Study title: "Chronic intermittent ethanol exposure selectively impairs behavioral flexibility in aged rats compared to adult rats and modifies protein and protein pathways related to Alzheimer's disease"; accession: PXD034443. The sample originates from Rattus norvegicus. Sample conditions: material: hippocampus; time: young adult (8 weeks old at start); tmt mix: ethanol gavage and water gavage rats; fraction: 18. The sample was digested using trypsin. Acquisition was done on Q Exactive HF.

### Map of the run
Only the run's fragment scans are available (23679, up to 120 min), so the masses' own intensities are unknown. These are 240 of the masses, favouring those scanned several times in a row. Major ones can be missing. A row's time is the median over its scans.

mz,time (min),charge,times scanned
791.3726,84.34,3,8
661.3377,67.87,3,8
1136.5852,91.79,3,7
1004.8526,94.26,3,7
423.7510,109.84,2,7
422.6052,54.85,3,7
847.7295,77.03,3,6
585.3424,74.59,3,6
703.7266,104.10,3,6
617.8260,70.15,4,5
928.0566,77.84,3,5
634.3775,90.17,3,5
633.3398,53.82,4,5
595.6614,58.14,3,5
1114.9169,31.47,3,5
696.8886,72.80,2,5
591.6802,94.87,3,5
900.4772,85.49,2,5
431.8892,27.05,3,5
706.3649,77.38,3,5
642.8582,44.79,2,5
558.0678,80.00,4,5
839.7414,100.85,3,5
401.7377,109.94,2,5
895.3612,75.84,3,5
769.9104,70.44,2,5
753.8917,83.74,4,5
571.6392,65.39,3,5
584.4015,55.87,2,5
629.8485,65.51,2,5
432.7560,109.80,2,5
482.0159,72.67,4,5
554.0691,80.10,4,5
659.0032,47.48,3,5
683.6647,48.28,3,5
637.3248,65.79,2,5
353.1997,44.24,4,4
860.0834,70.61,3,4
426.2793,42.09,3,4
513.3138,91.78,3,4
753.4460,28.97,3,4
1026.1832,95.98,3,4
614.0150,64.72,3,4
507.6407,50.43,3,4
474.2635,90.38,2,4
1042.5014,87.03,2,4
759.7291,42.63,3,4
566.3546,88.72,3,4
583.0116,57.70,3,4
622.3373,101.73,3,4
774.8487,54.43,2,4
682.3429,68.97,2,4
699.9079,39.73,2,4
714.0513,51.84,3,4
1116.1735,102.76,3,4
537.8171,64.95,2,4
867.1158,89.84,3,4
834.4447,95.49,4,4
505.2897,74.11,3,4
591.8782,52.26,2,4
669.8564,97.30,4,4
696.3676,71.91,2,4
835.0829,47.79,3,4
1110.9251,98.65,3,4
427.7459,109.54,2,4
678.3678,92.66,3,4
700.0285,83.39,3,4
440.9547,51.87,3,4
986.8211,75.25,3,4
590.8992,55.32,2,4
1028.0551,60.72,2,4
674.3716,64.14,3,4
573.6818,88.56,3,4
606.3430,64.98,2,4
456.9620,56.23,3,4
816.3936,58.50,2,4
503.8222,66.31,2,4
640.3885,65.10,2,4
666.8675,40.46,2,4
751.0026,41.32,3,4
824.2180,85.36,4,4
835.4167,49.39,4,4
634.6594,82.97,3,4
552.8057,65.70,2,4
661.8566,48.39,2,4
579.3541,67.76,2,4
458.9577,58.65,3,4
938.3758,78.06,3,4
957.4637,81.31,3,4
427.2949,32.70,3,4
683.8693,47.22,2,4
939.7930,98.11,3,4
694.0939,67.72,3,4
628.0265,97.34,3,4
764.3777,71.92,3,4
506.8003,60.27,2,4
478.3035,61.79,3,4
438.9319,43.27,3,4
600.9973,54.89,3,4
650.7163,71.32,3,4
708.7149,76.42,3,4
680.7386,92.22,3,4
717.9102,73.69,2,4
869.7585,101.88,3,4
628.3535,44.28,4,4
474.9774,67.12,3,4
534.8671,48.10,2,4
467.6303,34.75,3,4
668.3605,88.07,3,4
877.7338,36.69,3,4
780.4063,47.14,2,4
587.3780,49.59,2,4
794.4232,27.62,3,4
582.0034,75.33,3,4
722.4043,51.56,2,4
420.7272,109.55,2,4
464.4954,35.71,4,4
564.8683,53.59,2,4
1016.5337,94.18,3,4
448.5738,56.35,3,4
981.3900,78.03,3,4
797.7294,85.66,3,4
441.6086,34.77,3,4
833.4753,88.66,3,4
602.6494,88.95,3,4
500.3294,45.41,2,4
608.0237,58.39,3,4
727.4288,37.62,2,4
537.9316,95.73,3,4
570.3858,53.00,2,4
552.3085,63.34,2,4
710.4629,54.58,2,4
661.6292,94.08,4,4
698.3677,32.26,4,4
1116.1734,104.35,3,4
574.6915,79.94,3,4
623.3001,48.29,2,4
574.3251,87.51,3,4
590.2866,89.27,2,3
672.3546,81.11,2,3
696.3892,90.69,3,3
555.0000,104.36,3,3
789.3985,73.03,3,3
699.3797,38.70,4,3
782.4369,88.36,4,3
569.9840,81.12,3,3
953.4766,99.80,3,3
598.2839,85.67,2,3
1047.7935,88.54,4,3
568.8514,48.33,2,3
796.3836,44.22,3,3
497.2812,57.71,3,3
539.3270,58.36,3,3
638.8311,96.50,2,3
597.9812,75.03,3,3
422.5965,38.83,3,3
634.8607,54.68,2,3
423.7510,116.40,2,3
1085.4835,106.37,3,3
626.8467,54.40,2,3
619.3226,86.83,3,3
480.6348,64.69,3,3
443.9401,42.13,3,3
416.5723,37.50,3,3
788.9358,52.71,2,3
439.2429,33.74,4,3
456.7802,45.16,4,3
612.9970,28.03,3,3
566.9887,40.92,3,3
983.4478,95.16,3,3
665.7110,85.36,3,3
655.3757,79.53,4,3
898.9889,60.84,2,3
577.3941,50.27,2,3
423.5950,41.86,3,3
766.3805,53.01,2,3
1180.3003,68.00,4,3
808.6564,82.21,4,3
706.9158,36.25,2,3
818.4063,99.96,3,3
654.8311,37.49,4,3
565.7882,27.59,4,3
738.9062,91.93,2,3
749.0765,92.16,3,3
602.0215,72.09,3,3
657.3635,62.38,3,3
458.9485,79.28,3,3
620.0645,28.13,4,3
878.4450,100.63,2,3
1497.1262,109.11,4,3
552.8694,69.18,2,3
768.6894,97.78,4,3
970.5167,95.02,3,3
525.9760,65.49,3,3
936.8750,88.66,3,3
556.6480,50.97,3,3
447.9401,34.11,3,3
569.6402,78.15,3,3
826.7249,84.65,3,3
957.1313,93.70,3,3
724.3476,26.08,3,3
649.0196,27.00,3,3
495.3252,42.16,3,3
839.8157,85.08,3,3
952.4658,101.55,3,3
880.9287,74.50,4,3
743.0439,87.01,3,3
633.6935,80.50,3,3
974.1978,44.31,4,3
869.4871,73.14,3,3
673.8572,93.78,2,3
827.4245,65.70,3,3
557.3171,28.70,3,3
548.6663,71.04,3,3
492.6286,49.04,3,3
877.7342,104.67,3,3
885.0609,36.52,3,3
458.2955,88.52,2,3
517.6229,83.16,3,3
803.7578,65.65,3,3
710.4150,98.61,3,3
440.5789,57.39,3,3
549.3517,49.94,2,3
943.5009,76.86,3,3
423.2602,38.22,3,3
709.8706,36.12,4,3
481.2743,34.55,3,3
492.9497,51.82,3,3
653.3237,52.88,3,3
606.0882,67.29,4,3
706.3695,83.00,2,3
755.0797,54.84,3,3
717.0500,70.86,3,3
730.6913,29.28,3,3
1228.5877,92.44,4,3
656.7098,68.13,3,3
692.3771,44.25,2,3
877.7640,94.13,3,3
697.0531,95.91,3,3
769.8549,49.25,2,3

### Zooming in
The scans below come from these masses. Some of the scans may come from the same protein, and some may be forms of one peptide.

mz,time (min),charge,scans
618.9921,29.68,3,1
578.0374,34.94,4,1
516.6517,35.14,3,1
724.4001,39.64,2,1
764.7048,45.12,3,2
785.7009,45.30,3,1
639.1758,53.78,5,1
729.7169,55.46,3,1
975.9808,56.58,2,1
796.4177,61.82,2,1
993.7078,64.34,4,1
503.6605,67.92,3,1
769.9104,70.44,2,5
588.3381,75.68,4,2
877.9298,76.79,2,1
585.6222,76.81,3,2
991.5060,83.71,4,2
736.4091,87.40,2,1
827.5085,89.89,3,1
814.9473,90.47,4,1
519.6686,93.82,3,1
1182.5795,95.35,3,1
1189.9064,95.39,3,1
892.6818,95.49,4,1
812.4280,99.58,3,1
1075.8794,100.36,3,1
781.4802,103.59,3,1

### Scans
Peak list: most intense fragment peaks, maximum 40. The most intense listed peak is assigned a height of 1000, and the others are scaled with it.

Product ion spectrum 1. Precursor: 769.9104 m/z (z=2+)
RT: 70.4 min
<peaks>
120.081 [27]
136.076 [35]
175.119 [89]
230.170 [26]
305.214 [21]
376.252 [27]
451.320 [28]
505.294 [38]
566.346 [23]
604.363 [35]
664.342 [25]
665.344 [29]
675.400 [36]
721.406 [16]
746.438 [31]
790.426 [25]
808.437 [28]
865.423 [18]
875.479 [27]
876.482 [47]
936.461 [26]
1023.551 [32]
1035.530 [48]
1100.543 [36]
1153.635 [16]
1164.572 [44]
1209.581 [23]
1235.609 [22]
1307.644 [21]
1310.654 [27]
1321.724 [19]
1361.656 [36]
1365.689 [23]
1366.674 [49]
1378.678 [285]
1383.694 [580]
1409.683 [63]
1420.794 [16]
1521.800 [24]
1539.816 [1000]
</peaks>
Fragment annotation: 175.119 y1, 505.294 b2, 675.400 b4, 604.363 b3, 746.438 b5, 875.479 b6, 120.081 imm(F), 376.252 b1, 664.342 y5, 305.214 intact tag
Likeliest peptide: (tmtpro)-AEVAAEFLNDR
Probability: 90%
Protein: NEDD8-activating enzyme E1 catalytic subunit (Uba3, Q99MI7)

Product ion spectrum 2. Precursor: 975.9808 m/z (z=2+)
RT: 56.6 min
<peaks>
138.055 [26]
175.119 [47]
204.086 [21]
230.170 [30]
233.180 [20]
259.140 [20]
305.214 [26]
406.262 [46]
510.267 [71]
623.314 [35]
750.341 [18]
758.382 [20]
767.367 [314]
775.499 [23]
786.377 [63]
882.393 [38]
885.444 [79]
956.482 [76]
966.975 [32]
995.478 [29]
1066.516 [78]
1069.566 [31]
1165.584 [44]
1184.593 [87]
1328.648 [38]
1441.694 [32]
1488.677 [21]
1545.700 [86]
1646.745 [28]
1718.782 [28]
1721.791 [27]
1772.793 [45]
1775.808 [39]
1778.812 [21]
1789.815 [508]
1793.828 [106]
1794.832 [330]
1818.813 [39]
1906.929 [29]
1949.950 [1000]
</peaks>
Fragment annotation: 767.367 y6, 1184.593 b8, 1545.700 y13, 885.444 b5, 1066.516 y9, 956.482 b6, 510.267 y4, 786.377 b4, 175.119 y1, 406.262 b1, 1165.584 y10, 1328.648 y11, 882.393 y7, 623.314 b3, 1441.694 b10, 966.975 parent-H2O²⁺, 1069.566 b7, 995.478 y8, 305.214 intact tag, 1488.677 y12, 259.140 y2-NH3, 758.382 a4, 750.341 y6-NH3
Likeliest peptide: (tmtpro)-TGC(cam)YVALDQEAYTR
Probability: 99%
Protein: Arachidonate--CoA ligase (Slc27a4, A6JTS4)

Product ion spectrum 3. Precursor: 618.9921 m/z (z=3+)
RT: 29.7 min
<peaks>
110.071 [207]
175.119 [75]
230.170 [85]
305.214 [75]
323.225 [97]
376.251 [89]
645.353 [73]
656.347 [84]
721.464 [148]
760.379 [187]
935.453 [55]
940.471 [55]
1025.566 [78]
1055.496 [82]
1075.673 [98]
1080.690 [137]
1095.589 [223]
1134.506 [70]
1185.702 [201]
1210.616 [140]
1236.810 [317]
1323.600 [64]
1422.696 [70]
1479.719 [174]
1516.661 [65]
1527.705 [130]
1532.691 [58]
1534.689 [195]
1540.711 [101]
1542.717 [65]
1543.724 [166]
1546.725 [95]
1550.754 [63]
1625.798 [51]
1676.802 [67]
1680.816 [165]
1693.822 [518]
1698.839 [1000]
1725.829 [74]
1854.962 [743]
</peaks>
Fragment annotation: 1854.962 parent, 1095.589 y7, 760.379 b5, 1479.719 y11, 721.464 y3, 1210.616 y8, 376.251 b1, 305.214 intact tag, 175.119 y1, 645.353 b4, 1422.696 y10, 1134.506 b9
Likeliest peptide: (tmtpro)-AGPDDMAGDNK(tmtpro)R
Probability: 99%
Protein: Centrosomal protein of 97 kDa (Cep97, D4AC95)

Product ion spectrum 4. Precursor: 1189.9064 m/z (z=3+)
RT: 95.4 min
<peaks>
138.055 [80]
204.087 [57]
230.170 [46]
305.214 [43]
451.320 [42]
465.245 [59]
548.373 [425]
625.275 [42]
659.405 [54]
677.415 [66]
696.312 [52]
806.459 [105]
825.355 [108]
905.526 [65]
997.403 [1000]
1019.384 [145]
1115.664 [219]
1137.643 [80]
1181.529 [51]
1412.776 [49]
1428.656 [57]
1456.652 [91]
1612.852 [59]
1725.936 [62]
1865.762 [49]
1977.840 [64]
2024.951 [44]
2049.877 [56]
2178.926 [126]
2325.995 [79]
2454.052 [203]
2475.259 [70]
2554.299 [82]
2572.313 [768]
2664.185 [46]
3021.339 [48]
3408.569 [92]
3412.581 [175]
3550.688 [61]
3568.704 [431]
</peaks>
Fragment annotation: 997.403 b6, 548.373 y2, 1115.664 y7, 825.355 b4, 806.459 y4, 2554.299 y20-NH3, 677.415 y3, 905.526 y5, 1725.936 y12, 1612.852 y11, 465.245 b1, 659.405 y3-H2O, 696.312 b3, 305.214 intact tag, 625.275 b2, 451.320 y1
Likeliest peptide: (tmtpro)-C(cam)C(cam)AEGDPPAC(cam)YGTVLAEFQPLVEEPK(tmtpro) and a sodium ion in place of a proton (+21.982 Da), position not fixed by the fragments
Probability: 90%
Protein: Albumin (Alb, P02770)

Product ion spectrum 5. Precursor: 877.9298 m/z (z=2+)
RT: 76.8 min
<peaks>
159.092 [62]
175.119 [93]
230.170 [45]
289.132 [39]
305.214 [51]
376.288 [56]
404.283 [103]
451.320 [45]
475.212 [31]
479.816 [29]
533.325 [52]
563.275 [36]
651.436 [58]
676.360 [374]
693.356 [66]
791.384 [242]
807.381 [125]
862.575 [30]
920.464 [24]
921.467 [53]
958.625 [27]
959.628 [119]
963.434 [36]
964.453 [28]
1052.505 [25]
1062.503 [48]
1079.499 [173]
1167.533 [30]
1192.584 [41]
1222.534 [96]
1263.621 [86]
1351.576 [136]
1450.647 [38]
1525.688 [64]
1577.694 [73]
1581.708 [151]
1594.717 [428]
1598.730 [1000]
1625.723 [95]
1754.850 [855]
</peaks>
Fragment annotation: 1754.850 parent, 676.360 y5, 791.384 y6, 1079.499 b7, 1351.576 y11, 404.283 b1, 1222.534 y10, 175.119 y1, 1263.621 b9, 693.356 b3, 159.092 imm(W), 376.288 a1, 533.325 b2, 305.214 intact tag, 1062.503 y9, 1192.584 b8, 289.132 y2-NH3, 963.434 y8, 563.275 y4, 475.212 y3-NH3
Likeliest peptide: (tmtpro)-VEC(cam)VGDDIAWMR
Probability: 99%
Protein: Phosphoenolpyruvate carboxykinase [GTP], mitochondrial (Pck2, F1LQJ7)
Another precursor seems to contribute: (tmtpro)-AGSDGDIMDSSTETPPISIK(tmtpro) (3+), giving 451.320 y1, 651.436 y3, 807.381 b6, 920.464 b7, 958.625 y6

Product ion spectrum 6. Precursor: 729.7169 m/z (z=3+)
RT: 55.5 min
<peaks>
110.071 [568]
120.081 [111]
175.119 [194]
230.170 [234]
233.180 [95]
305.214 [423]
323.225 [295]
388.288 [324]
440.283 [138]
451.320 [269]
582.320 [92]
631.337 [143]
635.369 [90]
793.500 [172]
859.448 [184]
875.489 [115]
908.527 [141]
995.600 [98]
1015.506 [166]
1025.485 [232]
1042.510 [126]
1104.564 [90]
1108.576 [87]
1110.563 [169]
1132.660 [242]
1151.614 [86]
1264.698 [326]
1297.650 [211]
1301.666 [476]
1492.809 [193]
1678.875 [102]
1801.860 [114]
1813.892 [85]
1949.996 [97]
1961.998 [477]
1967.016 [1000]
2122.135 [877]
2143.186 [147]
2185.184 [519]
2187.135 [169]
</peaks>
Fragment annotation: 305.214 intact tag, 1264.698 y7, 175.119 y1, 1492.809 y9, 859.448 b6-CH4SO, 793.500 y3, 2187.135 parent, 631.337 b4-CH4SO, 908.527 y4, 1678.875 y11, 1151.614 y6
Likeliest peptide: (tmtpro)-GM(ox)ADIDIQDDK(tmtpro)WR
Probability: 90%
Protein: Rho GTPase-activating protein 21 (Arhgap21, A0A8I6GDA1)

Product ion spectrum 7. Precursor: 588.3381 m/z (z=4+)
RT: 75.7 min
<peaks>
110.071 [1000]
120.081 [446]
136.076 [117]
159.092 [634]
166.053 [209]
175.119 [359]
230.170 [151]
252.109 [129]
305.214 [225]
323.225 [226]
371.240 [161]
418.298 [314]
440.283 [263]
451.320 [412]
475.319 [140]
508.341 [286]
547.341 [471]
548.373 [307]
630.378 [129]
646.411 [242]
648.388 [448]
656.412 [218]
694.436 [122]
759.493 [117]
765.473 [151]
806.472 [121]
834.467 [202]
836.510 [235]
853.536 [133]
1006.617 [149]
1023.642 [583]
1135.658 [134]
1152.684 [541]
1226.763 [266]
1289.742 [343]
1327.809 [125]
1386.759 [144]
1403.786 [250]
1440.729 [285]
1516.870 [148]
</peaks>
Fragment annotation: 110.071 imm(H), 159.092 imm(W), 1023.642 y10, 1152.684 y11, 547.341 b2, 648.388 b3, 175.119 y1, 1289.742 y12, 418.298 b1, 1403.786 y13, 836.510 y8-NH3, 305.214 intact tag, 834.467 b4, 371.240 y3, 765.473 y7-NH3, 1006.617 y10-NH3, 1516.870 y14, 1386.759 y13-NH3, 1135.658 y11-NH3, 853.536 y8, 252.109 internal NH, 630.378 b3-H2O, 694.436 y6-NH3, 806.472 a4
Likeliest peptide: (tmtpro)-LETWLNHEGIAAALRPVR
Probability: 99%
Protein: Pecanex-like protein (Pcnx3, D3ZSQ1)

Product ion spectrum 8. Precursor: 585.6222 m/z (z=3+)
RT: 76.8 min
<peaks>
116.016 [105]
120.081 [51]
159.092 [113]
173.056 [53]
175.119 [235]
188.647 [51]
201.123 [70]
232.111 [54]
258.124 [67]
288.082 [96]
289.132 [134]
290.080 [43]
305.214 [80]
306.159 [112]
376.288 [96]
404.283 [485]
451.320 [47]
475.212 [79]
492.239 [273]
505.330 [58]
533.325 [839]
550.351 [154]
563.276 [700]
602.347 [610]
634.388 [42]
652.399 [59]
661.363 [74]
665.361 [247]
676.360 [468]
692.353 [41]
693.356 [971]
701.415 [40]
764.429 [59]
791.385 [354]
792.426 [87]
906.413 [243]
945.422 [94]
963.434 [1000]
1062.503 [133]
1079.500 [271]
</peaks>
Same neutral mass as scan 5, at another charge and at about the same time. The peaks in common include that scan's b3, b7, y1, y4, y5, y6, y8 and y9.
Fragment annotation: 963.434 y8, 693.356 b3, 533.325 b2, 563.276 y4, 404.283 b1, 676.360 y5, 791.385 y6, 492.239 y3, 1079.500 b7, 665.361 a3, 906.413 y7, 175.119 y1, 289.132 y2-NH3, 1062.503 y9, 159.092 imm(W), 306.159 y2, 288.082 internal GDD, 376.288 a1, 945.422 y8-H2O, 792.426 b4, 305.214 intact tag, 475.212 y3-NH3, 258.124 internal AW, 764.429 a4, 505.330 a2, 173.056 internal GD, 290.080 internal EC(cam)
Likeliest peptide: (tmtpro)-VEC(cam)VGDDIAWMR
Probability: 99%
Protein: Phosphoenolpyruvate carboxykinase [GTP], mitochondrial (Pck2, F1LQJ7)

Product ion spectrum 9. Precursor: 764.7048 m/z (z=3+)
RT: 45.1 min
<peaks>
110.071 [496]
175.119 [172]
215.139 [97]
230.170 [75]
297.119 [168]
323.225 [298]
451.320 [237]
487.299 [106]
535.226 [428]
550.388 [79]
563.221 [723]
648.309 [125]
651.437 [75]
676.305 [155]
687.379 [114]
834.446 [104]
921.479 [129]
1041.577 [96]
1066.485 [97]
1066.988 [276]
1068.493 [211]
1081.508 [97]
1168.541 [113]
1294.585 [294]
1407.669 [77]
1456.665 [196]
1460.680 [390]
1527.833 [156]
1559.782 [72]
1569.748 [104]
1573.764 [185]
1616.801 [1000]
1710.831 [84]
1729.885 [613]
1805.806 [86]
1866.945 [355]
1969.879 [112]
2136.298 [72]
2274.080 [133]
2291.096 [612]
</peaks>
Fragment annotation: 110.071 imm(H), 1294.585 y12-H2O, 175.119 y1, 921.479 y8, 687.379 y6, 1168.541 y10, 487.299 y4, 834.446 y7, 1081.508 y9, 1805.806 b14, 1407.669 y13-H2O
Likeliest peptide: (tmtpro)-Q(-nh3)GQEHIGSSC(cam)SFAEQALR
Probability: 20%
Runners-up: (tmtpro)-QGQ(-nh3)EHIGSSC(cam)SFAEQALR (confidence 20%); other (confidence 60%)
Protein: Tripartite motif-containing protein 3 (Trim3, O70277), if the peptide is right

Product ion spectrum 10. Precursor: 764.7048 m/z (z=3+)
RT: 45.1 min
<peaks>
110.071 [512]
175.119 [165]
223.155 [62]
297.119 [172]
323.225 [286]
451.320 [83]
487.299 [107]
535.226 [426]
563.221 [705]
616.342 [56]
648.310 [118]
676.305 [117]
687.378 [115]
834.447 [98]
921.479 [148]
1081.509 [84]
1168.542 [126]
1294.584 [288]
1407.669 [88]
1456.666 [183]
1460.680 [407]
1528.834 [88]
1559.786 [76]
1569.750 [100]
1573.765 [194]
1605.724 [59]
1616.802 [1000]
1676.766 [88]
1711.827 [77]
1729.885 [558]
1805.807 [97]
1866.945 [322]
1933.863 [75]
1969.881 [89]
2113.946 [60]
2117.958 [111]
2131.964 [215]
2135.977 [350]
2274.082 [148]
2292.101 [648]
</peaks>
Fragment annotation: 2292.101 parent, 110.071 imm(H), 1294.584 y12-H2O, 175.119 y1, 921.479 y8, 1168.542 y10, 687.378 y6, 487.299 y4, 834.447 y7, 1805.807 b14, 1676.766 b13, 1407.669 y13-H2O, 1081.509 y9, 1933.863 b15, 1605.724 b12, 616.342 y5
Likeliest peptide: (tmtpro)-Q(-nh3)GQEHIGSSC(cam)SFAEQALR
Probability: 35%
Runners-up: (tmtpro)-QGQ(-nh3)EHIGSSC(cam)SFAEQALR (confidence 35%); other (confidence 30%)
Protein: Tripartite motif-containing protein 3 (Trim3, O70277), if the peptide is right

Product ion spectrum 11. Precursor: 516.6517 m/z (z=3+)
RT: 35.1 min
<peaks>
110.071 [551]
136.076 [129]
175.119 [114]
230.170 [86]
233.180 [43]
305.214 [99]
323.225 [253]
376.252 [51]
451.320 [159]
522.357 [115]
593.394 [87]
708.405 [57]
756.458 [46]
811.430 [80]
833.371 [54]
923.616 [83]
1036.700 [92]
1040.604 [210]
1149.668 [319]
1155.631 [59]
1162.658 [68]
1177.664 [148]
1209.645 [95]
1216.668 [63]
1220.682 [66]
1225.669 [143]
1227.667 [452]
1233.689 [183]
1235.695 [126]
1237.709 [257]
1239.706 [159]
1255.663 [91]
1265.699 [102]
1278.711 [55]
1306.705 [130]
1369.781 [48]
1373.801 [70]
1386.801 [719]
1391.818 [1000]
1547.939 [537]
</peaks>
Fragment annotation: 1547.939 parent, 136.076 imm(Y), 175.119 y1, 305.214 intact tag, 1036.700 b4, 923.616 b3, 811.430 y7
Likeliest peptide: (tmtpro)-K(tmtpro)SVIYSSR
Probability: 90%
Protein: Phosphatidate cytidylyltransferase, mitochondrial (Tamm41, D3ZKT0)

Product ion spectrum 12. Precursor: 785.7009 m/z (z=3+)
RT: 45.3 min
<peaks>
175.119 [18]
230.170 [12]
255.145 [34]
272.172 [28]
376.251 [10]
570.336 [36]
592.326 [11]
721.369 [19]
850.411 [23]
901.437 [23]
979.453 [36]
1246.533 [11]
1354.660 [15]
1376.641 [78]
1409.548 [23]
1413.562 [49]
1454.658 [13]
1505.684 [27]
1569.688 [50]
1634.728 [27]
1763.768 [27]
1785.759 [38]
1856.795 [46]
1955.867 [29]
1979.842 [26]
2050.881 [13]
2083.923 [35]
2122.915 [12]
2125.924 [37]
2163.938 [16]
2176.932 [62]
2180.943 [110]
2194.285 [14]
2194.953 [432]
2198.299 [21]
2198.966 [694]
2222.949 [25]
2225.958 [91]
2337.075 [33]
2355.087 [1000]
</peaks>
Fragment annotation: 2355.087 parent, 1376.641 y13, 1569.688 b12, 1856.795 b15, 1785.759 b14, 979.453 b6, 570.336 y5, 2083.923 b17, 255.145 y2-NH3, 1955.867 b16, 272.172 y2, 1763.768 y16, 1505.684 y14, 1634.728 y15, 1979.842 y18, 901.437 y8, 850.411 b5, 721.369 b4, 175.119 y1, 2163.938 b18-NH3, 1454.658 b11, 1246.533 y12-NH3, 592.326 b3, 376.251 b1
Likeliest peptide: (tmtpro)-ASEEEEIGGPEDSEAVQPR + a sodium ion in place of a proton (+21.982 Da) (site open)
Probability: 90%
Protein: Nucleolar protein 3 (Nol3, Q62881)

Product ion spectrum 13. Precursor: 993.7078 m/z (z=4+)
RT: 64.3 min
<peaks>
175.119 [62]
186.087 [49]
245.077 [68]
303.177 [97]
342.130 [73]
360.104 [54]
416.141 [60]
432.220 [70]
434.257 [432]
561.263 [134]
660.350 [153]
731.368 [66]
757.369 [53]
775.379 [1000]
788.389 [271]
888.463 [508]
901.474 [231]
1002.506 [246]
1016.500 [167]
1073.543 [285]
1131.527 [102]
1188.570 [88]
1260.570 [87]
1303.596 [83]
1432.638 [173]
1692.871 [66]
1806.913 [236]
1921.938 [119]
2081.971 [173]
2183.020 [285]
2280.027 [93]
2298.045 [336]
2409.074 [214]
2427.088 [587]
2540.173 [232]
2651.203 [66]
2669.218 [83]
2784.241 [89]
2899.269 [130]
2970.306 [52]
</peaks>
Fragment annotation: 775.379 b4, 2427.088 y18, 888.463 b5, 434.257 b1, 2298.045 y17, 1073.543 b7, 2183.020 y16, 788.389 y7, 1002.506 b6, 1806.913 y13, 2540.173 y19, 901.474 y8, 2409.074 y18-H2O, 2081.971 y15, 1432.638 b10, 1016.500 y9, 660.350 b3, 561.263 y4, 2899.269 y22, 1921.938 y14, 1131.527 y10, 303.177 y2, 2280.027 y17-H2O, 2784.241 y21, 1188.570 b8, 1260.570 y11, 2669.218 y20, 1303.596 b9, 342.130 internal PED, 432.220 y3, 245.077 internal ED, 731.368 y6, 2651.203 y20-H2O, 1692.871 y12, 175.119 y1, 416.141 internal NADD, 360.104 internal DDE, 757.369 b4-H2O, 2970.306 y23, 186.087 internal NA
Likeliest peptide: (tmtpro)-EPEDINADDEIEDTC(cam)DNK(tmtpro)EDDLGAVEEQR
Probability: 99%
Protein: Oxysterol-binding protein (Osbpl11, A6IRL8)

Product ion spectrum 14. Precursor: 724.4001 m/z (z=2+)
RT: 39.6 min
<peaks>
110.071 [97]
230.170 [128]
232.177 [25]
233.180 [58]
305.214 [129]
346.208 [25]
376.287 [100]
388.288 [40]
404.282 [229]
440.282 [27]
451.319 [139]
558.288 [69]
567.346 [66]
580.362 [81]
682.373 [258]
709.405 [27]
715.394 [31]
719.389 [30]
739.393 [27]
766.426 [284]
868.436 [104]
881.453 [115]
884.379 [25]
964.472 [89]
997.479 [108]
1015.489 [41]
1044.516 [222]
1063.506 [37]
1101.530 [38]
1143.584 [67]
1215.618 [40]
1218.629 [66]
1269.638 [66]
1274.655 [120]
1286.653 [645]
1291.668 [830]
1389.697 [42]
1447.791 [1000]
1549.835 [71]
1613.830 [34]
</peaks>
Fragment annotation: 1447.791 parent, 766.426 y4, 682.373 b3, 404.282 b1, 1044.516 y6, 451.319 y1, 305.214 intact tag, 881.453 y5, 997.479 b6, 868.436 b5, 376.287 a1, 580.362 y2, 567.346 b2, 715.394 parent-H2O²⁺, 739.393 b4, 709.405 y3
Likeliest peptide: (tmtpro)-VYDGEEK(tmtpro)
Probability: 99%
Protein: Vacuolar protein-sorting-associated protein 36 (Vps36, P0C0A2)

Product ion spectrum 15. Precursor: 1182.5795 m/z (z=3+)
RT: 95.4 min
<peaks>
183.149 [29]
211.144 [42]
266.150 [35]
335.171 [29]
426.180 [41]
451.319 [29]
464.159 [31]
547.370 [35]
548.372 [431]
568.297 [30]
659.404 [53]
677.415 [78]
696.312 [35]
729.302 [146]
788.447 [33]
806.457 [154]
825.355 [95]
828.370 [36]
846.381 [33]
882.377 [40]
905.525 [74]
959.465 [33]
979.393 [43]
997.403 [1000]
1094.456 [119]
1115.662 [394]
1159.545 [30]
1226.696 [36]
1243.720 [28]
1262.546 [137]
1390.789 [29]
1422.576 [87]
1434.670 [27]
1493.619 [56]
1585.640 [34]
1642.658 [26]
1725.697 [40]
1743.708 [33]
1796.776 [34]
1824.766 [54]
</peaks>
Compared with scan 4, this peptide measures about 21.98 Da lighter. Shared peaks include scan 4's b4, b6, y1, y2, y3, y4, y5 and y7.
Fragment annotation: 997.403 b6, 548.372 y2, 1115.662 y7, 806.457 y4, 1262.546 b9, 1094.456 b7, 825.355 b4, 1422.576 b10, 677.415 y3, 905.525 y5, 1824.766 b14-H2O, 659.404 y3-H2O, 979.393 b6-H2O, 211.144 internal PL, 426.180 internal PPAC(cam), 882.377 b5, 1725.697 b13-H2O, 1226.696 y8-NH3, 266.150 internal PPA, 696.312 b3, 1585.640 b11, 1743.708 b13, 788.447 y4-H2O, 568.297 internal PLVEE, 1390.789 y9, 451.319 y1, 183.149 internal PL-CO, 1243.720 y8, 1642.658 b12
Likeliest peptide: (tmtpro)-C(cam)C(cam)AEGDPPAC(cam)YGTVLAEFQPLVEEPK(tmtpro)
Probability: 99%
Protein: Albumin (Alb, P02770)

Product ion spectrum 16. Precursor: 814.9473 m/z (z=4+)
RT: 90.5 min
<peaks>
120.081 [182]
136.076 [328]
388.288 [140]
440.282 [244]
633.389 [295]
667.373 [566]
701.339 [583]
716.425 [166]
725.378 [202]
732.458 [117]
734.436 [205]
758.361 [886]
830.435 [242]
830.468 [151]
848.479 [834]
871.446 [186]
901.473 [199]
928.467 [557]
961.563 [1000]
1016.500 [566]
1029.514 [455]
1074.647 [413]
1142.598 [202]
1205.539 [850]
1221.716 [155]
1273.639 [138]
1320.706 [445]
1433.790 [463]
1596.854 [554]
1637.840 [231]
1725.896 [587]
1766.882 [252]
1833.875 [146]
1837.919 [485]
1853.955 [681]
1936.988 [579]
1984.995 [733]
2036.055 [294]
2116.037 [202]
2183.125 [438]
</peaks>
Fragment annotation: 961.563 b6, 1205.539 y10, 848.479 b5, 1936.988 y14, 1837.919 y13, 2183.125 y16, 1074.647 b7, 633.389 b3, 2036.055 y15, 1766.882 y12, 1637.840 y11, 734.436 b4, 120.081 imm(F), 716.425 b4-H2O, 1221.716 b8, 830.468 b5-H2O, 732.458 internal VAEK(tmtpro)
Likeliest peptide: (tmtpro)-LTNTNLLFVVAEK(tmtpro)PLC(cam)SQC(cam)EVGR
Probability: 99%
Protein: Voltage-dependent calcium channel subunit alpha-2/delta-2 (Cacna2d2, Q8CFG6)

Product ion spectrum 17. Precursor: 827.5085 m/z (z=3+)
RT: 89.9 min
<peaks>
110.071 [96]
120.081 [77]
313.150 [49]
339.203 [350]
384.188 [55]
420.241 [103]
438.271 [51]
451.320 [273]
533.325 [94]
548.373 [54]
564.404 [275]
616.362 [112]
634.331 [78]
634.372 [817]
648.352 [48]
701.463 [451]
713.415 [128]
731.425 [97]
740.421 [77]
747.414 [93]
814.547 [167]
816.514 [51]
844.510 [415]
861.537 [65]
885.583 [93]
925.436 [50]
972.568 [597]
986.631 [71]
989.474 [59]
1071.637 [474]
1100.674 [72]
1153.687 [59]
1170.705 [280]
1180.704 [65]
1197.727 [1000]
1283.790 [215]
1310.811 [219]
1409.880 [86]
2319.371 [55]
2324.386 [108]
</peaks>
Fragment annotation: 1197.727 y8, 634.372 b3, 972.568 b6, 1071.637 b7, 701.463 y3, 844.510 b5, 339.203 internal PLQ, 1170.705 b8, 564.404 y2, 451.320 y1, 1310.811 y9, 1283.790 b9, 814.547 y4, 713.415 b4-H2O, 616.362 b3-H2O, 420.241 b1, 731.425 b4, 110.071 imm(H), 533.325 b2, 885.583 y5, 1409.880 y10, 634.331 internal PNTALH, 1100.674 y7, 986.631 y6, 1180.704 y8-NH3, 1153.687 b8-NH3, 384.188 internal PNTA, 438.271 internal PLQV, 816.514 a5, 313.150 internal PNT
Likeliest peptide: (tmtpro)-DITPLQVVLPNTALHLK(tmtpro)
Probability: 99%
Protein: Major vault protein (Mvp, Q62667)

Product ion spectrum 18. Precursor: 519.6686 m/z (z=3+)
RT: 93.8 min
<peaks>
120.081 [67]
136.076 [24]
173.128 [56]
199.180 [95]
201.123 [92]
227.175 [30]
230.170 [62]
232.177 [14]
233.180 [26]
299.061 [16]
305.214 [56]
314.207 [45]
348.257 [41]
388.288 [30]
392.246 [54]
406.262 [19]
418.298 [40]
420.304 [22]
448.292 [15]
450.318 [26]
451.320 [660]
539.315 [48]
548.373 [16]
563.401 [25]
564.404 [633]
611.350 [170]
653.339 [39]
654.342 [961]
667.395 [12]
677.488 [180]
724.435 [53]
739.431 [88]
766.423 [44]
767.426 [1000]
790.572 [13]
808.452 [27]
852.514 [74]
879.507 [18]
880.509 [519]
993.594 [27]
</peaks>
Fragment annotation: 767.426 b4, 654.342 b3, 451.320 y1, 564.404 y2, 880.509 b5, 677.488 y3, 199.180 internal LL-CO, 739.431 a4, 852.514 a5, 120.081 imm(F), 305.214 intact tag, 392.246 b1, 539.315 b2, 227.175 internal LL, 993.594 b6, 790.572 y4
Likeliest peptide: (tmtpro)-SFDLLILK(tmtpro)
Probability: 99%
Protein: THO complex subunit 2 (Thoc2, A0A0G2K8V3)

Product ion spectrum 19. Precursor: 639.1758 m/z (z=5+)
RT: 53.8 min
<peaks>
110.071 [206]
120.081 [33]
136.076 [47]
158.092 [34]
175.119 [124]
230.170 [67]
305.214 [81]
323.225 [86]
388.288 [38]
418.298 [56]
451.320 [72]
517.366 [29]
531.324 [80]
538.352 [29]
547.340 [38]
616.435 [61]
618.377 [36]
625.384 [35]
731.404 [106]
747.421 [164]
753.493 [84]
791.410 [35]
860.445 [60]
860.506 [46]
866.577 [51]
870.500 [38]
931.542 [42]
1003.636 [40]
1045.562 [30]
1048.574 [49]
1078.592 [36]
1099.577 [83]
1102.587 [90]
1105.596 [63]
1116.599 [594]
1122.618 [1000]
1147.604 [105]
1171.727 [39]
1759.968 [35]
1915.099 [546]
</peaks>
Fragment annotation: 110.071 imm(H), 753.493 b4, 305.214 intact tag, 451.320 y1, 616.435 b3, 418.298 b1, 866.577 b5, 1003.636 b6, 1171.727 b8, 625.384 y3, 120.081 imm(F), 538.352 y2, 517.366 b2
Likeliest peptide: (tmtpro)-IVVHLHPAPPNK(tmtpro)EPGPFQSSK(tmtpro)
Probability: 99%
Protein: Vacuolar protein-sorting-associated protein 36 (Vps36, P0C0A2)

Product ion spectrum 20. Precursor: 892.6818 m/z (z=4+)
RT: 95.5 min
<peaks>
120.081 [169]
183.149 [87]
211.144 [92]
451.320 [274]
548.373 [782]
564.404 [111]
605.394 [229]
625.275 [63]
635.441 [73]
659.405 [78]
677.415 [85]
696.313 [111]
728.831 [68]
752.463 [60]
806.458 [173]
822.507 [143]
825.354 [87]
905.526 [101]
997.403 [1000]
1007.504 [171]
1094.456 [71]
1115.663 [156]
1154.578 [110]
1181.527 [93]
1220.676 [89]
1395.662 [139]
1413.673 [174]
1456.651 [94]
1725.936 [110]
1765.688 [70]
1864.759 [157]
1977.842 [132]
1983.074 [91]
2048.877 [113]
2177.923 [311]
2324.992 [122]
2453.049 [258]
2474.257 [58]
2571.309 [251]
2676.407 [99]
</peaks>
The same neutral mass and time as scan 4, whose b4, b6, y2, y3, y4, y5, y7 and y12 are here too. So this is probably the same peptide, though this scan can't settle it alone.
Fragment annotation: none made
Likeliest peptide: no confident match

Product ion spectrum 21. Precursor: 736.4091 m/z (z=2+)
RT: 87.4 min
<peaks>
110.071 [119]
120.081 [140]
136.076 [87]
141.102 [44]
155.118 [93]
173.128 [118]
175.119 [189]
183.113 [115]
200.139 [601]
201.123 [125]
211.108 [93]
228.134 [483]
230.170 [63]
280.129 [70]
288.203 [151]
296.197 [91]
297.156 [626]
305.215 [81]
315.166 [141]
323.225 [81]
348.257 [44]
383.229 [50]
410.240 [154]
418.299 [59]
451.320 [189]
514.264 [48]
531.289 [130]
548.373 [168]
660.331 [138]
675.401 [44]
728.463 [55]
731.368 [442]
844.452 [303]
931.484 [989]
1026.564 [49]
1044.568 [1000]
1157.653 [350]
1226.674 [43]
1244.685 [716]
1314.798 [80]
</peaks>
Fragment annotation: 1044.568 y9, 931.484 y8, 1244.685 y11, 297.156 b3-H2O, 200.139 a2, 228.134 b2, 731.368 y6, 1157.653 y10, 844.452 y7, 175.119 y1, 410.240 b4-H2O, 288.203 y2, 315.166 b3, 660.331 y5, 531.289 y4, 201.123 internal LS, 173.128 internal LS-CO, 183.113 internal LS-H2O, 211.108 b2-NH3, 1026.564 y9-H2O, 514.264 y4-NH3, 1226.674 y11-H2O
Likeliest peptide: NLSILSLAENEIR
Probability: 99%
Protein: Centrosomal protein of 97 kDa (Cep97, D4AC95)

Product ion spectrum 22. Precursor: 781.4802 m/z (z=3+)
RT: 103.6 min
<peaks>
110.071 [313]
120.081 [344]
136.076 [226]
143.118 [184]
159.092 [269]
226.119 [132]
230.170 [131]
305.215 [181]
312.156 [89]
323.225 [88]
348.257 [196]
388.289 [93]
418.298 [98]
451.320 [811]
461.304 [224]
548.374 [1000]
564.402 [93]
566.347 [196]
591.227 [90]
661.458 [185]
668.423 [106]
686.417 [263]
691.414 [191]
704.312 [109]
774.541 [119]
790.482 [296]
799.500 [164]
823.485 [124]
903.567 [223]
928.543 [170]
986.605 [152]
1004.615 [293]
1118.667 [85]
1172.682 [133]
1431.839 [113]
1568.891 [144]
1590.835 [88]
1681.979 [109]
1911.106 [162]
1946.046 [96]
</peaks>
Fragment annotation: 548.374 y2, 451.320 y1, 110.071 imm(H), 790.482 b4, 1004.615 b6, 159.092 imm(W), 903.567 b5, 691.414 b3, 661.458 y3, 305.215 intact tag, 986.605 b6-H2O, 1568.891 b10, 1172.682 b7-H2O, 774.541 y4, 1431.839 b9, 1681.979 b11
Likeliest peptide: (tmtpro)-C(cam)ILVITWIQHLIPK(tmtpro)
Probability: 98%
Protein: Proteasome activator complex subunit 2 (Psme2, Q63798)

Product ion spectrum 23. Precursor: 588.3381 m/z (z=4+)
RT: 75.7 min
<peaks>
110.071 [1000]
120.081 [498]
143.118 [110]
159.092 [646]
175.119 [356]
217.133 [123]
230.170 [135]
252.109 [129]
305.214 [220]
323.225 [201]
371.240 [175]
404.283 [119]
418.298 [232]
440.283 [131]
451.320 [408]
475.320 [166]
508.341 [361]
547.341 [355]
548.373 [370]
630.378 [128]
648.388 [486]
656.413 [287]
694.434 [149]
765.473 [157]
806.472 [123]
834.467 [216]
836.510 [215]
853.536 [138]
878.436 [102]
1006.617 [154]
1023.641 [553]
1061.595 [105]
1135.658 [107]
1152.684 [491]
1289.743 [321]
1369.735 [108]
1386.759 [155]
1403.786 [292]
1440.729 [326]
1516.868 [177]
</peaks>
Same precursor as scan 7 and at about the same time. The peaks in common include scan 7's y1, y3, y8, y10, y11, y12, y13 and y14.
Fragment annotation: 110.071 imm(H), 159.092 imm(W), 1023.641 y10, 1152.684 y11, 648.388 b3, 175.119 y1, 547.341 b2, 1289.743 y12, 1403.786 y13, 418.298 b1, 305.214 intact tag, 834.467 b4, 836.510 y8-NH3, 1516.868 y14, 371.240 y3, 765.473 y7-NH3, 1386.759 y13-NH3, 1006.617 y10-NH3, 694.434 y6-NH3, 853.536 y8, 252.109 internal NH, 630.378 b3-H2O, 806.472 a4, 1135.658 y11-NH3, 1061.595 b6
Likeliest peptide: (tmtpro)-LETWLNHEGIAAALRPVR
Probability: 99%
Protein: Pecanex-like protein (Pcnx3, D3ZSQ1)

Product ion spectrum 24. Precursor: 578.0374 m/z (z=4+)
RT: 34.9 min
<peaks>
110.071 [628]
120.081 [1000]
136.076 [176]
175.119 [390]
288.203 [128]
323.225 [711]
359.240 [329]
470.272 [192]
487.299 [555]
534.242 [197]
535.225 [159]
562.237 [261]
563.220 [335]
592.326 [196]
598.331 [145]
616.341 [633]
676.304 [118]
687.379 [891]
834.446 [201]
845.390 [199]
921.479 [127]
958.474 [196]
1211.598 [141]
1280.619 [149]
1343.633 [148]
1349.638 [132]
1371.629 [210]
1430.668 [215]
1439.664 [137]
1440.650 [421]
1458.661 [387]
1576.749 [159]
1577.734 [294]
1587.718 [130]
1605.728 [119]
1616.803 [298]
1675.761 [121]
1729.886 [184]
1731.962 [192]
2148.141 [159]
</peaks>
Fragment annotation: 120.081 imm(F), 687.379 y6, 616.341 y5, 110.071 imm(H), 487.299 y4, 175.119 y1, 1458.661 b11-NH3, 359.240 y3, 1371.629 b10-NH3, 834.446 y7, 470.272 y4-NH3, 598.331 y5-H2O, 1211.598 b9-NH3, 288.203 y2, 921.479 y8, 1605.728 b12-NH3
Likeliest peptide: (tmtpro)-QGQEHIGSSC(cam)SFAEQALR
Probability: 90%
Protein: Tripartite motif-containing protein 3 (Trim3, O70277)

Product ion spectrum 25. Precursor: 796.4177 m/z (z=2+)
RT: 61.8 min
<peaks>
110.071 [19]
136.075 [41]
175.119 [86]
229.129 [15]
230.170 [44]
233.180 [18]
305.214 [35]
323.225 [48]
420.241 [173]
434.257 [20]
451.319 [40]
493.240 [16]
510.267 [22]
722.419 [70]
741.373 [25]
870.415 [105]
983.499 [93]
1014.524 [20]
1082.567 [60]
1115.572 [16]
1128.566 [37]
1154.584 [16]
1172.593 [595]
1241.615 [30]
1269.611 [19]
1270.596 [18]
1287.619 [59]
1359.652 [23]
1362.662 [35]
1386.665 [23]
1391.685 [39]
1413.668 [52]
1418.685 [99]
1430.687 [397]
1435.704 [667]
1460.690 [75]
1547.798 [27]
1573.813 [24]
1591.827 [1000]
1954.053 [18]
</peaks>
Fragment annotation: 1591.827 parent, 1172.593 y10, 420.241 b1, 870.415 b5, 983.499 b6, 175.119 y1, 722.419 y6, 1082.567 b7, 136.075 imm(Y), 305.214 intact tag, 741.373 b4, 510.267 y4, 1014.524 y8, 1154.584 y10-H2O, 1115.572 y9, 493.240 y4-NH3, 229.129 y2-NH3
Likeliest peptide: (tmtpro)-N(deam)GTYELVYTAR
Probability: 99%
Protein: Tripartite motif-containing protein 3 (Trim3, O70277)

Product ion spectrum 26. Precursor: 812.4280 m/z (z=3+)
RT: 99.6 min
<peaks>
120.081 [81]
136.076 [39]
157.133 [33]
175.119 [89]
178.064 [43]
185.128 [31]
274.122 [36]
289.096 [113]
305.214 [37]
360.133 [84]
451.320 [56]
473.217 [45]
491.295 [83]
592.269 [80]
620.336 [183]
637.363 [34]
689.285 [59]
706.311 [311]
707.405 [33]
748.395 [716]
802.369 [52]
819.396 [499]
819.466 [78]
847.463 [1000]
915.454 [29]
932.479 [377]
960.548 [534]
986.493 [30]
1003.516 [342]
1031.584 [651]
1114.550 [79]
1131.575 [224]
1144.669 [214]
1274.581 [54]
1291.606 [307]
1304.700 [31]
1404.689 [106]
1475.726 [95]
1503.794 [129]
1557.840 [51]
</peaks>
Fragment annotation: 847.463 b4, 748.395 b3, 1031.584 b6, 960.548 b5, 819.396 y7, 932.479 y8, 1003.516 y9, 706.311 y6, 1291.606 y11, 1131.575 y10, 1144.669 b7, 620.336 b2, 1503.794 b10, 289.096 internal C(cam)Q, 1404.689 y12, 1475.726 y13, 175.119 y1, 360.133 internal C(cam)QA, 491.295 b1, 592.269 y5, 1114.550 y10-NH3, 819.466 a4, 689.285 y6-NH3, 1274.581 y11-NH3, 802.369 y7-NH3, 473.217 internal ALC(cam)Q, 305.214 intact tag, 274.122 internal LC(cam), 157.133 internal LA-CO, 1304.700 b8, 185.128 internal LA, 986.493 y9-NH3, 915.454 y8-NH3
Likeliest peptide: (tmtpro)-WEQVLALC(cam)QAIINSNSER
Probability: 99%
Protein: Histone-lysine N-methyltransferase SMYD3 (Smyd3, Q4V8B9)

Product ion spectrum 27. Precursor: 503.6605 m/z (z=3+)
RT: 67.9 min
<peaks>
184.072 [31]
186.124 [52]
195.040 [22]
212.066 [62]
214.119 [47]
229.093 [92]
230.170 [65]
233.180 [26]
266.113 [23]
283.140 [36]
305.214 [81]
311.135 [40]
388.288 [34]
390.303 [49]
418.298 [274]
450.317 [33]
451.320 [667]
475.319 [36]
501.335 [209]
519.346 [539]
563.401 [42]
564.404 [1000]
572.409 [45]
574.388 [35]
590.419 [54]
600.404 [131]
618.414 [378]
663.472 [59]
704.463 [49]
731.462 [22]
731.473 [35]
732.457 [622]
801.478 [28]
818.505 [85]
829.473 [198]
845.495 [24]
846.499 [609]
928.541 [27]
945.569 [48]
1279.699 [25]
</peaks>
Fragment annotation: 564.404 y2, 451.320 y1, 732.457 b4, 846.499 b5, 519.346 b2, 618.414 b3, 418.298 b1, 501.335 b2-H2O, 829.473 b5-NH3, 600.404 b3-H2O, 229.093 internal NN, 818.505 a5, 305.214 intact tag, 663.472 y3, 590.419 a3, 186.124 internal VN-CO, 390.303 a1, 704.463 a4, 945.569 b6, 214.119 internal VN, 928.541 b6-NH3
Likeliest peptide: (tmtpro)-LTVNNVLK(tmtpro)
Probability: 99%
Protein: Transferrin receptor protein 1 (Tfrc, Q99376)

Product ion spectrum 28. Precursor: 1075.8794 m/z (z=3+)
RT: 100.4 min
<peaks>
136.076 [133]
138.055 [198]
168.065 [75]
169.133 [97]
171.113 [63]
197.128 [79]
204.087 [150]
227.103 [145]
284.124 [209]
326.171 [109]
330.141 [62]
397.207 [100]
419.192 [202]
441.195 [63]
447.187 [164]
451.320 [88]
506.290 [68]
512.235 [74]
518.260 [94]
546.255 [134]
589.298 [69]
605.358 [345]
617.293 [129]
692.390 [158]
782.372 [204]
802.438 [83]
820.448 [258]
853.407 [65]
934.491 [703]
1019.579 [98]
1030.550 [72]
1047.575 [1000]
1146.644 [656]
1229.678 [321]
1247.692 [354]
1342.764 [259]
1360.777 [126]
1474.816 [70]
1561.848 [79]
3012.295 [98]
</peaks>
Fragment annotation: 1047.575 b7, 934.491 b6, 1146.644 b8, 1247.692 b9, 605.358 b3, 1229.678 b9-H2O, 1342.764 b10-H2O, 820.448 b5, 284.124 internal PEG, 782.372 y7, 447.187 internal PEGY, 692.390 b4, 227.103 internal PE, 546.255 internal PEGYV, 136.076 imm(Y), 617.293 internal PEGYVA, 1360.777 b10, 326.171 internal IDP, 397.207 internal PVEA, 1019.579 a7, 169.133 internal PV-CO, 802.438 b5-H2O, 197.128 internal PV, 1561.848 b12, 1030.550 b7-NH3, 1474.816 b11, 506.290 b2, 853.407 y8, 441.195 internal DPVE, 171.113 internal VA, 330.141 internal SQN
Likeliest peptide: (tmtpro)-NSVSQNLVTINSGSNIDPVEAPEGYVAF
Probability: 90%
Protein: Transferrin receptor protein 1 (Tfrc, Q99376)

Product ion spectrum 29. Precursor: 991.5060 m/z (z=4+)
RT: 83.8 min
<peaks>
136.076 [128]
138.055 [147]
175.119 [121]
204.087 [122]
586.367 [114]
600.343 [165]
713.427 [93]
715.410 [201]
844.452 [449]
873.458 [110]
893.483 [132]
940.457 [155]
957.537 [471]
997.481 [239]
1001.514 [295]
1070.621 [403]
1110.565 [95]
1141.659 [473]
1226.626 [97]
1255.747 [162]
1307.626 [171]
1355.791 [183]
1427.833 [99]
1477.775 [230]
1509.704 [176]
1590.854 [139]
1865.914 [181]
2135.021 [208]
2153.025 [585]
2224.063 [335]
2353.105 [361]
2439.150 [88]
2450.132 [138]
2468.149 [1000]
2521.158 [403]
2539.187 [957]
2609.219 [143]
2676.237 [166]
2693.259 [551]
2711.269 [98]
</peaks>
Fragment annotation: 1141.659 y10, 957.537 y8, 844.452 y7, 1070.621 y9, 1001.514 b6, 715.410 y6, 1355.791 y12, 600.343 b3, 175.119 y1, 586.367 y5, 873.458 b5, 1226.626 b9, 713.427 b4
Likeliest peptide: (tmtpro)-SAHLC(cam)QPAGIHIC(cam)DGTEAENAATLALLEEQGLIR
Probability: 90%
Protein: Phosphoenolpyruvate carboxykinase [GTP], mitochondrial (Pck2, F1LQJ7)

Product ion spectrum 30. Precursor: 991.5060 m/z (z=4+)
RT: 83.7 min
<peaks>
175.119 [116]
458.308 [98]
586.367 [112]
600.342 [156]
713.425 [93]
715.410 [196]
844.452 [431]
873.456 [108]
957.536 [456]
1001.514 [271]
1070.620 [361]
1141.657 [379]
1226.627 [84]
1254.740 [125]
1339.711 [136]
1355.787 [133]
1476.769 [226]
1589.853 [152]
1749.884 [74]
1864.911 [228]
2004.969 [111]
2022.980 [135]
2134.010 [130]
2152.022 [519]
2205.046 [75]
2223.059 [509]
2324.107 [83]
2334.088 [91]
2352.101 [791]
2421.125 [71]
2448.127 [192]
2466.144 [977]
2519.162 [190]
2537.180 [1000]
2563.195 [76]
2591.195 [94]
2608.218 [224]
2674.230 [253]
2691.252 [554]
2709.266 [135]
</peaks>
Same precursor as scan 29 and at about the same time. Shared peaks include that scan's y1, y5, y6, y7, y8, y9, y10 and y12.
Fragment annotation: 2537.180 b21, 2466.144 b20, 2352.101 b19, 2691.252 b23-H2O, 2152.022 b17, 2223.059 b18, 957.536 y8, 844.452 y7, 1141.657 y10, 1070.620 y9, 1001.514 b6, 1864.911 b14, 1476.769 b11, 2608.218 b22, 715.410 y6, 2448.127 b20-H2O, 2519.162 b21-H2O, 600.342 b3, 1589.853 b12, 1339.711 b10, 2709.266 b23, 2022.980 b16, 1355.787 y12, 2134.010 b17-H2O, 1254.740 y11, 175.119 y1, 586.367 y5, 2004.969 b16-H2O, 873.456 b5, 458.308 y4, 2591.195 b22-NH3, 713.425 b4, 2334.088 b19-H2O, 1226.627 b9, 2324.107 a19, 2205.046 b18-H2O, 1749.884 b13
Likeliest peptide: (tmtpro)-SAHLC(cam)QPAGIHIC(cam)DGTEAENAATLALLEEQGLIR
Probability: 99%
Protein: Phosphoenolpyruvate carboxykinase [GTP], mitochondrial (Pck2, F1LQJ7)

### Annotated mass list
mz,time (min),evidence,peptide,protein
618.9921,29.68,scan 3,(tmtpro)-AGPDDMAGDNK(tmtpro)R,Cep97
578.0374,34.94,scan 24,(tmtpro)-QGQEHIGSSC(cam)SFAEQALR,Trim3
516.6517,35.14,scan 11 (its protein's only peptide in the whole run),(tmtpro)-K(tmtpro)SVIYSSR,Tamm41 (rests on one peptide)
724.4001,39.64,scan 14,(tmtpro)-VYDGEEK(tmtpro),Vps36
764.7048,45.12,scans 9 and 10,(tmtpro)-Q(-nh3)GQEHIGSSC(cam)SFAEQALR (only a guess),"Trim3, if the peptide is right"
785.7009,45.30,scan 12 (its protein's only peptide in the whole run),"(tmtpro)-ASEEEEIGGPEDSEAVQPR, carrying a sodium ion in place of a proton (+21.982 Da) at an undetermined site",Nol3 (rests on one peptide)
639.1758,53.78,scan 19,(tmtpro)-IVVHLHPAPPNK(tmtpro)EPGPFQSSK(tmtpro),Vps36
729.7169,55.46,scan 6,(tmtpro)-GM(ox)ADIDIQDDK(tmtpro)WR,Arhgap21
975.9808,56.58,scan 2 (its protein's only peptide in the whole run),(tmtpro)-TGC(cam)YVALDQEAYTR,Slc27a4 (rests on one peptide)
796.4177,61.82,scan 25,(tmtpro)-N(deam)GTYELVYTAR,Trim3
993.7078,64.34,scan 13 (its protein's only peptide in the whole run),(tmtpro)-EPEDINADDEIEDTC(cam)DNK(tmtpro)EDDLGAVEEQR,Osbpl11 (rests on one peptide)
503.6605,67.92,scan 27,(tmtpro)-LTVNNVLK(tmtpro),Tfrc
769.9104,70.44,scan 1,(tmtpro)-AEVAAEFLNDR,Uba3
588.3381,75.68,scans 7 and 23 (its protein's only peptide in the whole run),(tmtpro)-LETWLNHEGIAAALRPVR,Pcnx3 (rests on one peptide)
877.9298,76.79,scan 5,(tmtpro)-VEC(cam)VGDDIAWMR,Pck2
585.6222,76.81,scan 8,(tmtpro)-VEC(cam)VGDDIAWMR,Pck2
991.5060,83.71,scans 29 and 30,(tmtpro)-SAHLC(cam)QPAGIHIC(cam)DGTEAENAATLALLEEQGLIR,Pck2
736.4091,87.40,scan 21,NLSILSLAENEIR,Cep97
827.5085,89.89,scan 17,(tmtpro)-DITPLQVVLPNTALHLK(tmtpro),Mvp
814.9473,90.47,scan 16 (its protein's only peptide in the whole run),(tmtpro)-LTNTNLLFVVAEK(tmtpro)PLC(cam)SQC(cam)EVGR,Cacna2d2 (rests on one peptide)
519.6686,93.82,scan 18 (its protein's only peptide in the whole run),(tmtpro)-SFDLLILK(tmtpro),Thoc2 (rests on one peptide)
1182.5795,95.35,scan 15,(tmtpro)-C(cam)C(cam)AEGDPPAC(cam)YGTVLAEFQPLVEEPK(tmtpro),Alb
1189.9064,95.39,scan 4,"(tmtpro)-C(cam)C(cam)AEGDPPAC(cam)YGTVLAEFQPLVEEPK(tmtpro), carrying a sodium ion in place of a proton (+21.982 Da) at an undetermined site",Alb
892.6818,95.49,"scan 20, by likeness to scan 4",(tmtpro)-C(cam)C(cam)AEGDPPAC(cam)YGTVLAEFQPLVEEPK(tmtpro) with a sodium ion in place of a proton (+21.982 Da) (unlocalised),Alb
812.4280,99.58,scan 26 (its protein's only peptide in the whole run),(tmtpro)-WEQVLALC(cam)QAIINSNSER,Smyd3 (rests on one peptide)
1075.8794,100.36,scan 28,(tmtpro)-NSVSQNLVTINSGSNIDPVEAPEGYVAF,Tfrc
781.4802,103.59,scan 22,(tmtpro)-C(cam)ILVITWIQHLIPK(tmtpro),Psme2

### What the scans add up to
- Scans 3 and 21: 2 peptides of Centrosomal protein of 97 kDa (Cep97, D4AC95). These scans cover residues 171-183 and 774-785 of its 845 residues.
- Scans 5, 8, 29 and 30: 2 peptides of Phosphoenolpyruvate carboxykinase [GTP], mitochondrial (Pck2, F1LQJ7). These scans cover residues 78-111 and 350-361 of its 667 residues.
- Scans 14 and 19: 2 peptides of Vacuolar protein-sorting-associated protein 36 (Vps36, P0C0A2). These scans cover residues 26-32 and 82-102 of its 386 residues.
- Scans 24 and 25: 2 peptides of Tripartite motif-containing protein 3 (Trim3, O70277). These scans cover residues 243-260 and 383-393 of its 744 residues. Scans 9 and 10 may belong here too.
- Scans 27 and 28: 2 peptides of Transferrin receptor protein 1 (Tfrc, Q99376). These scans cover residues 196-223 and 376-383 of its 761 residues.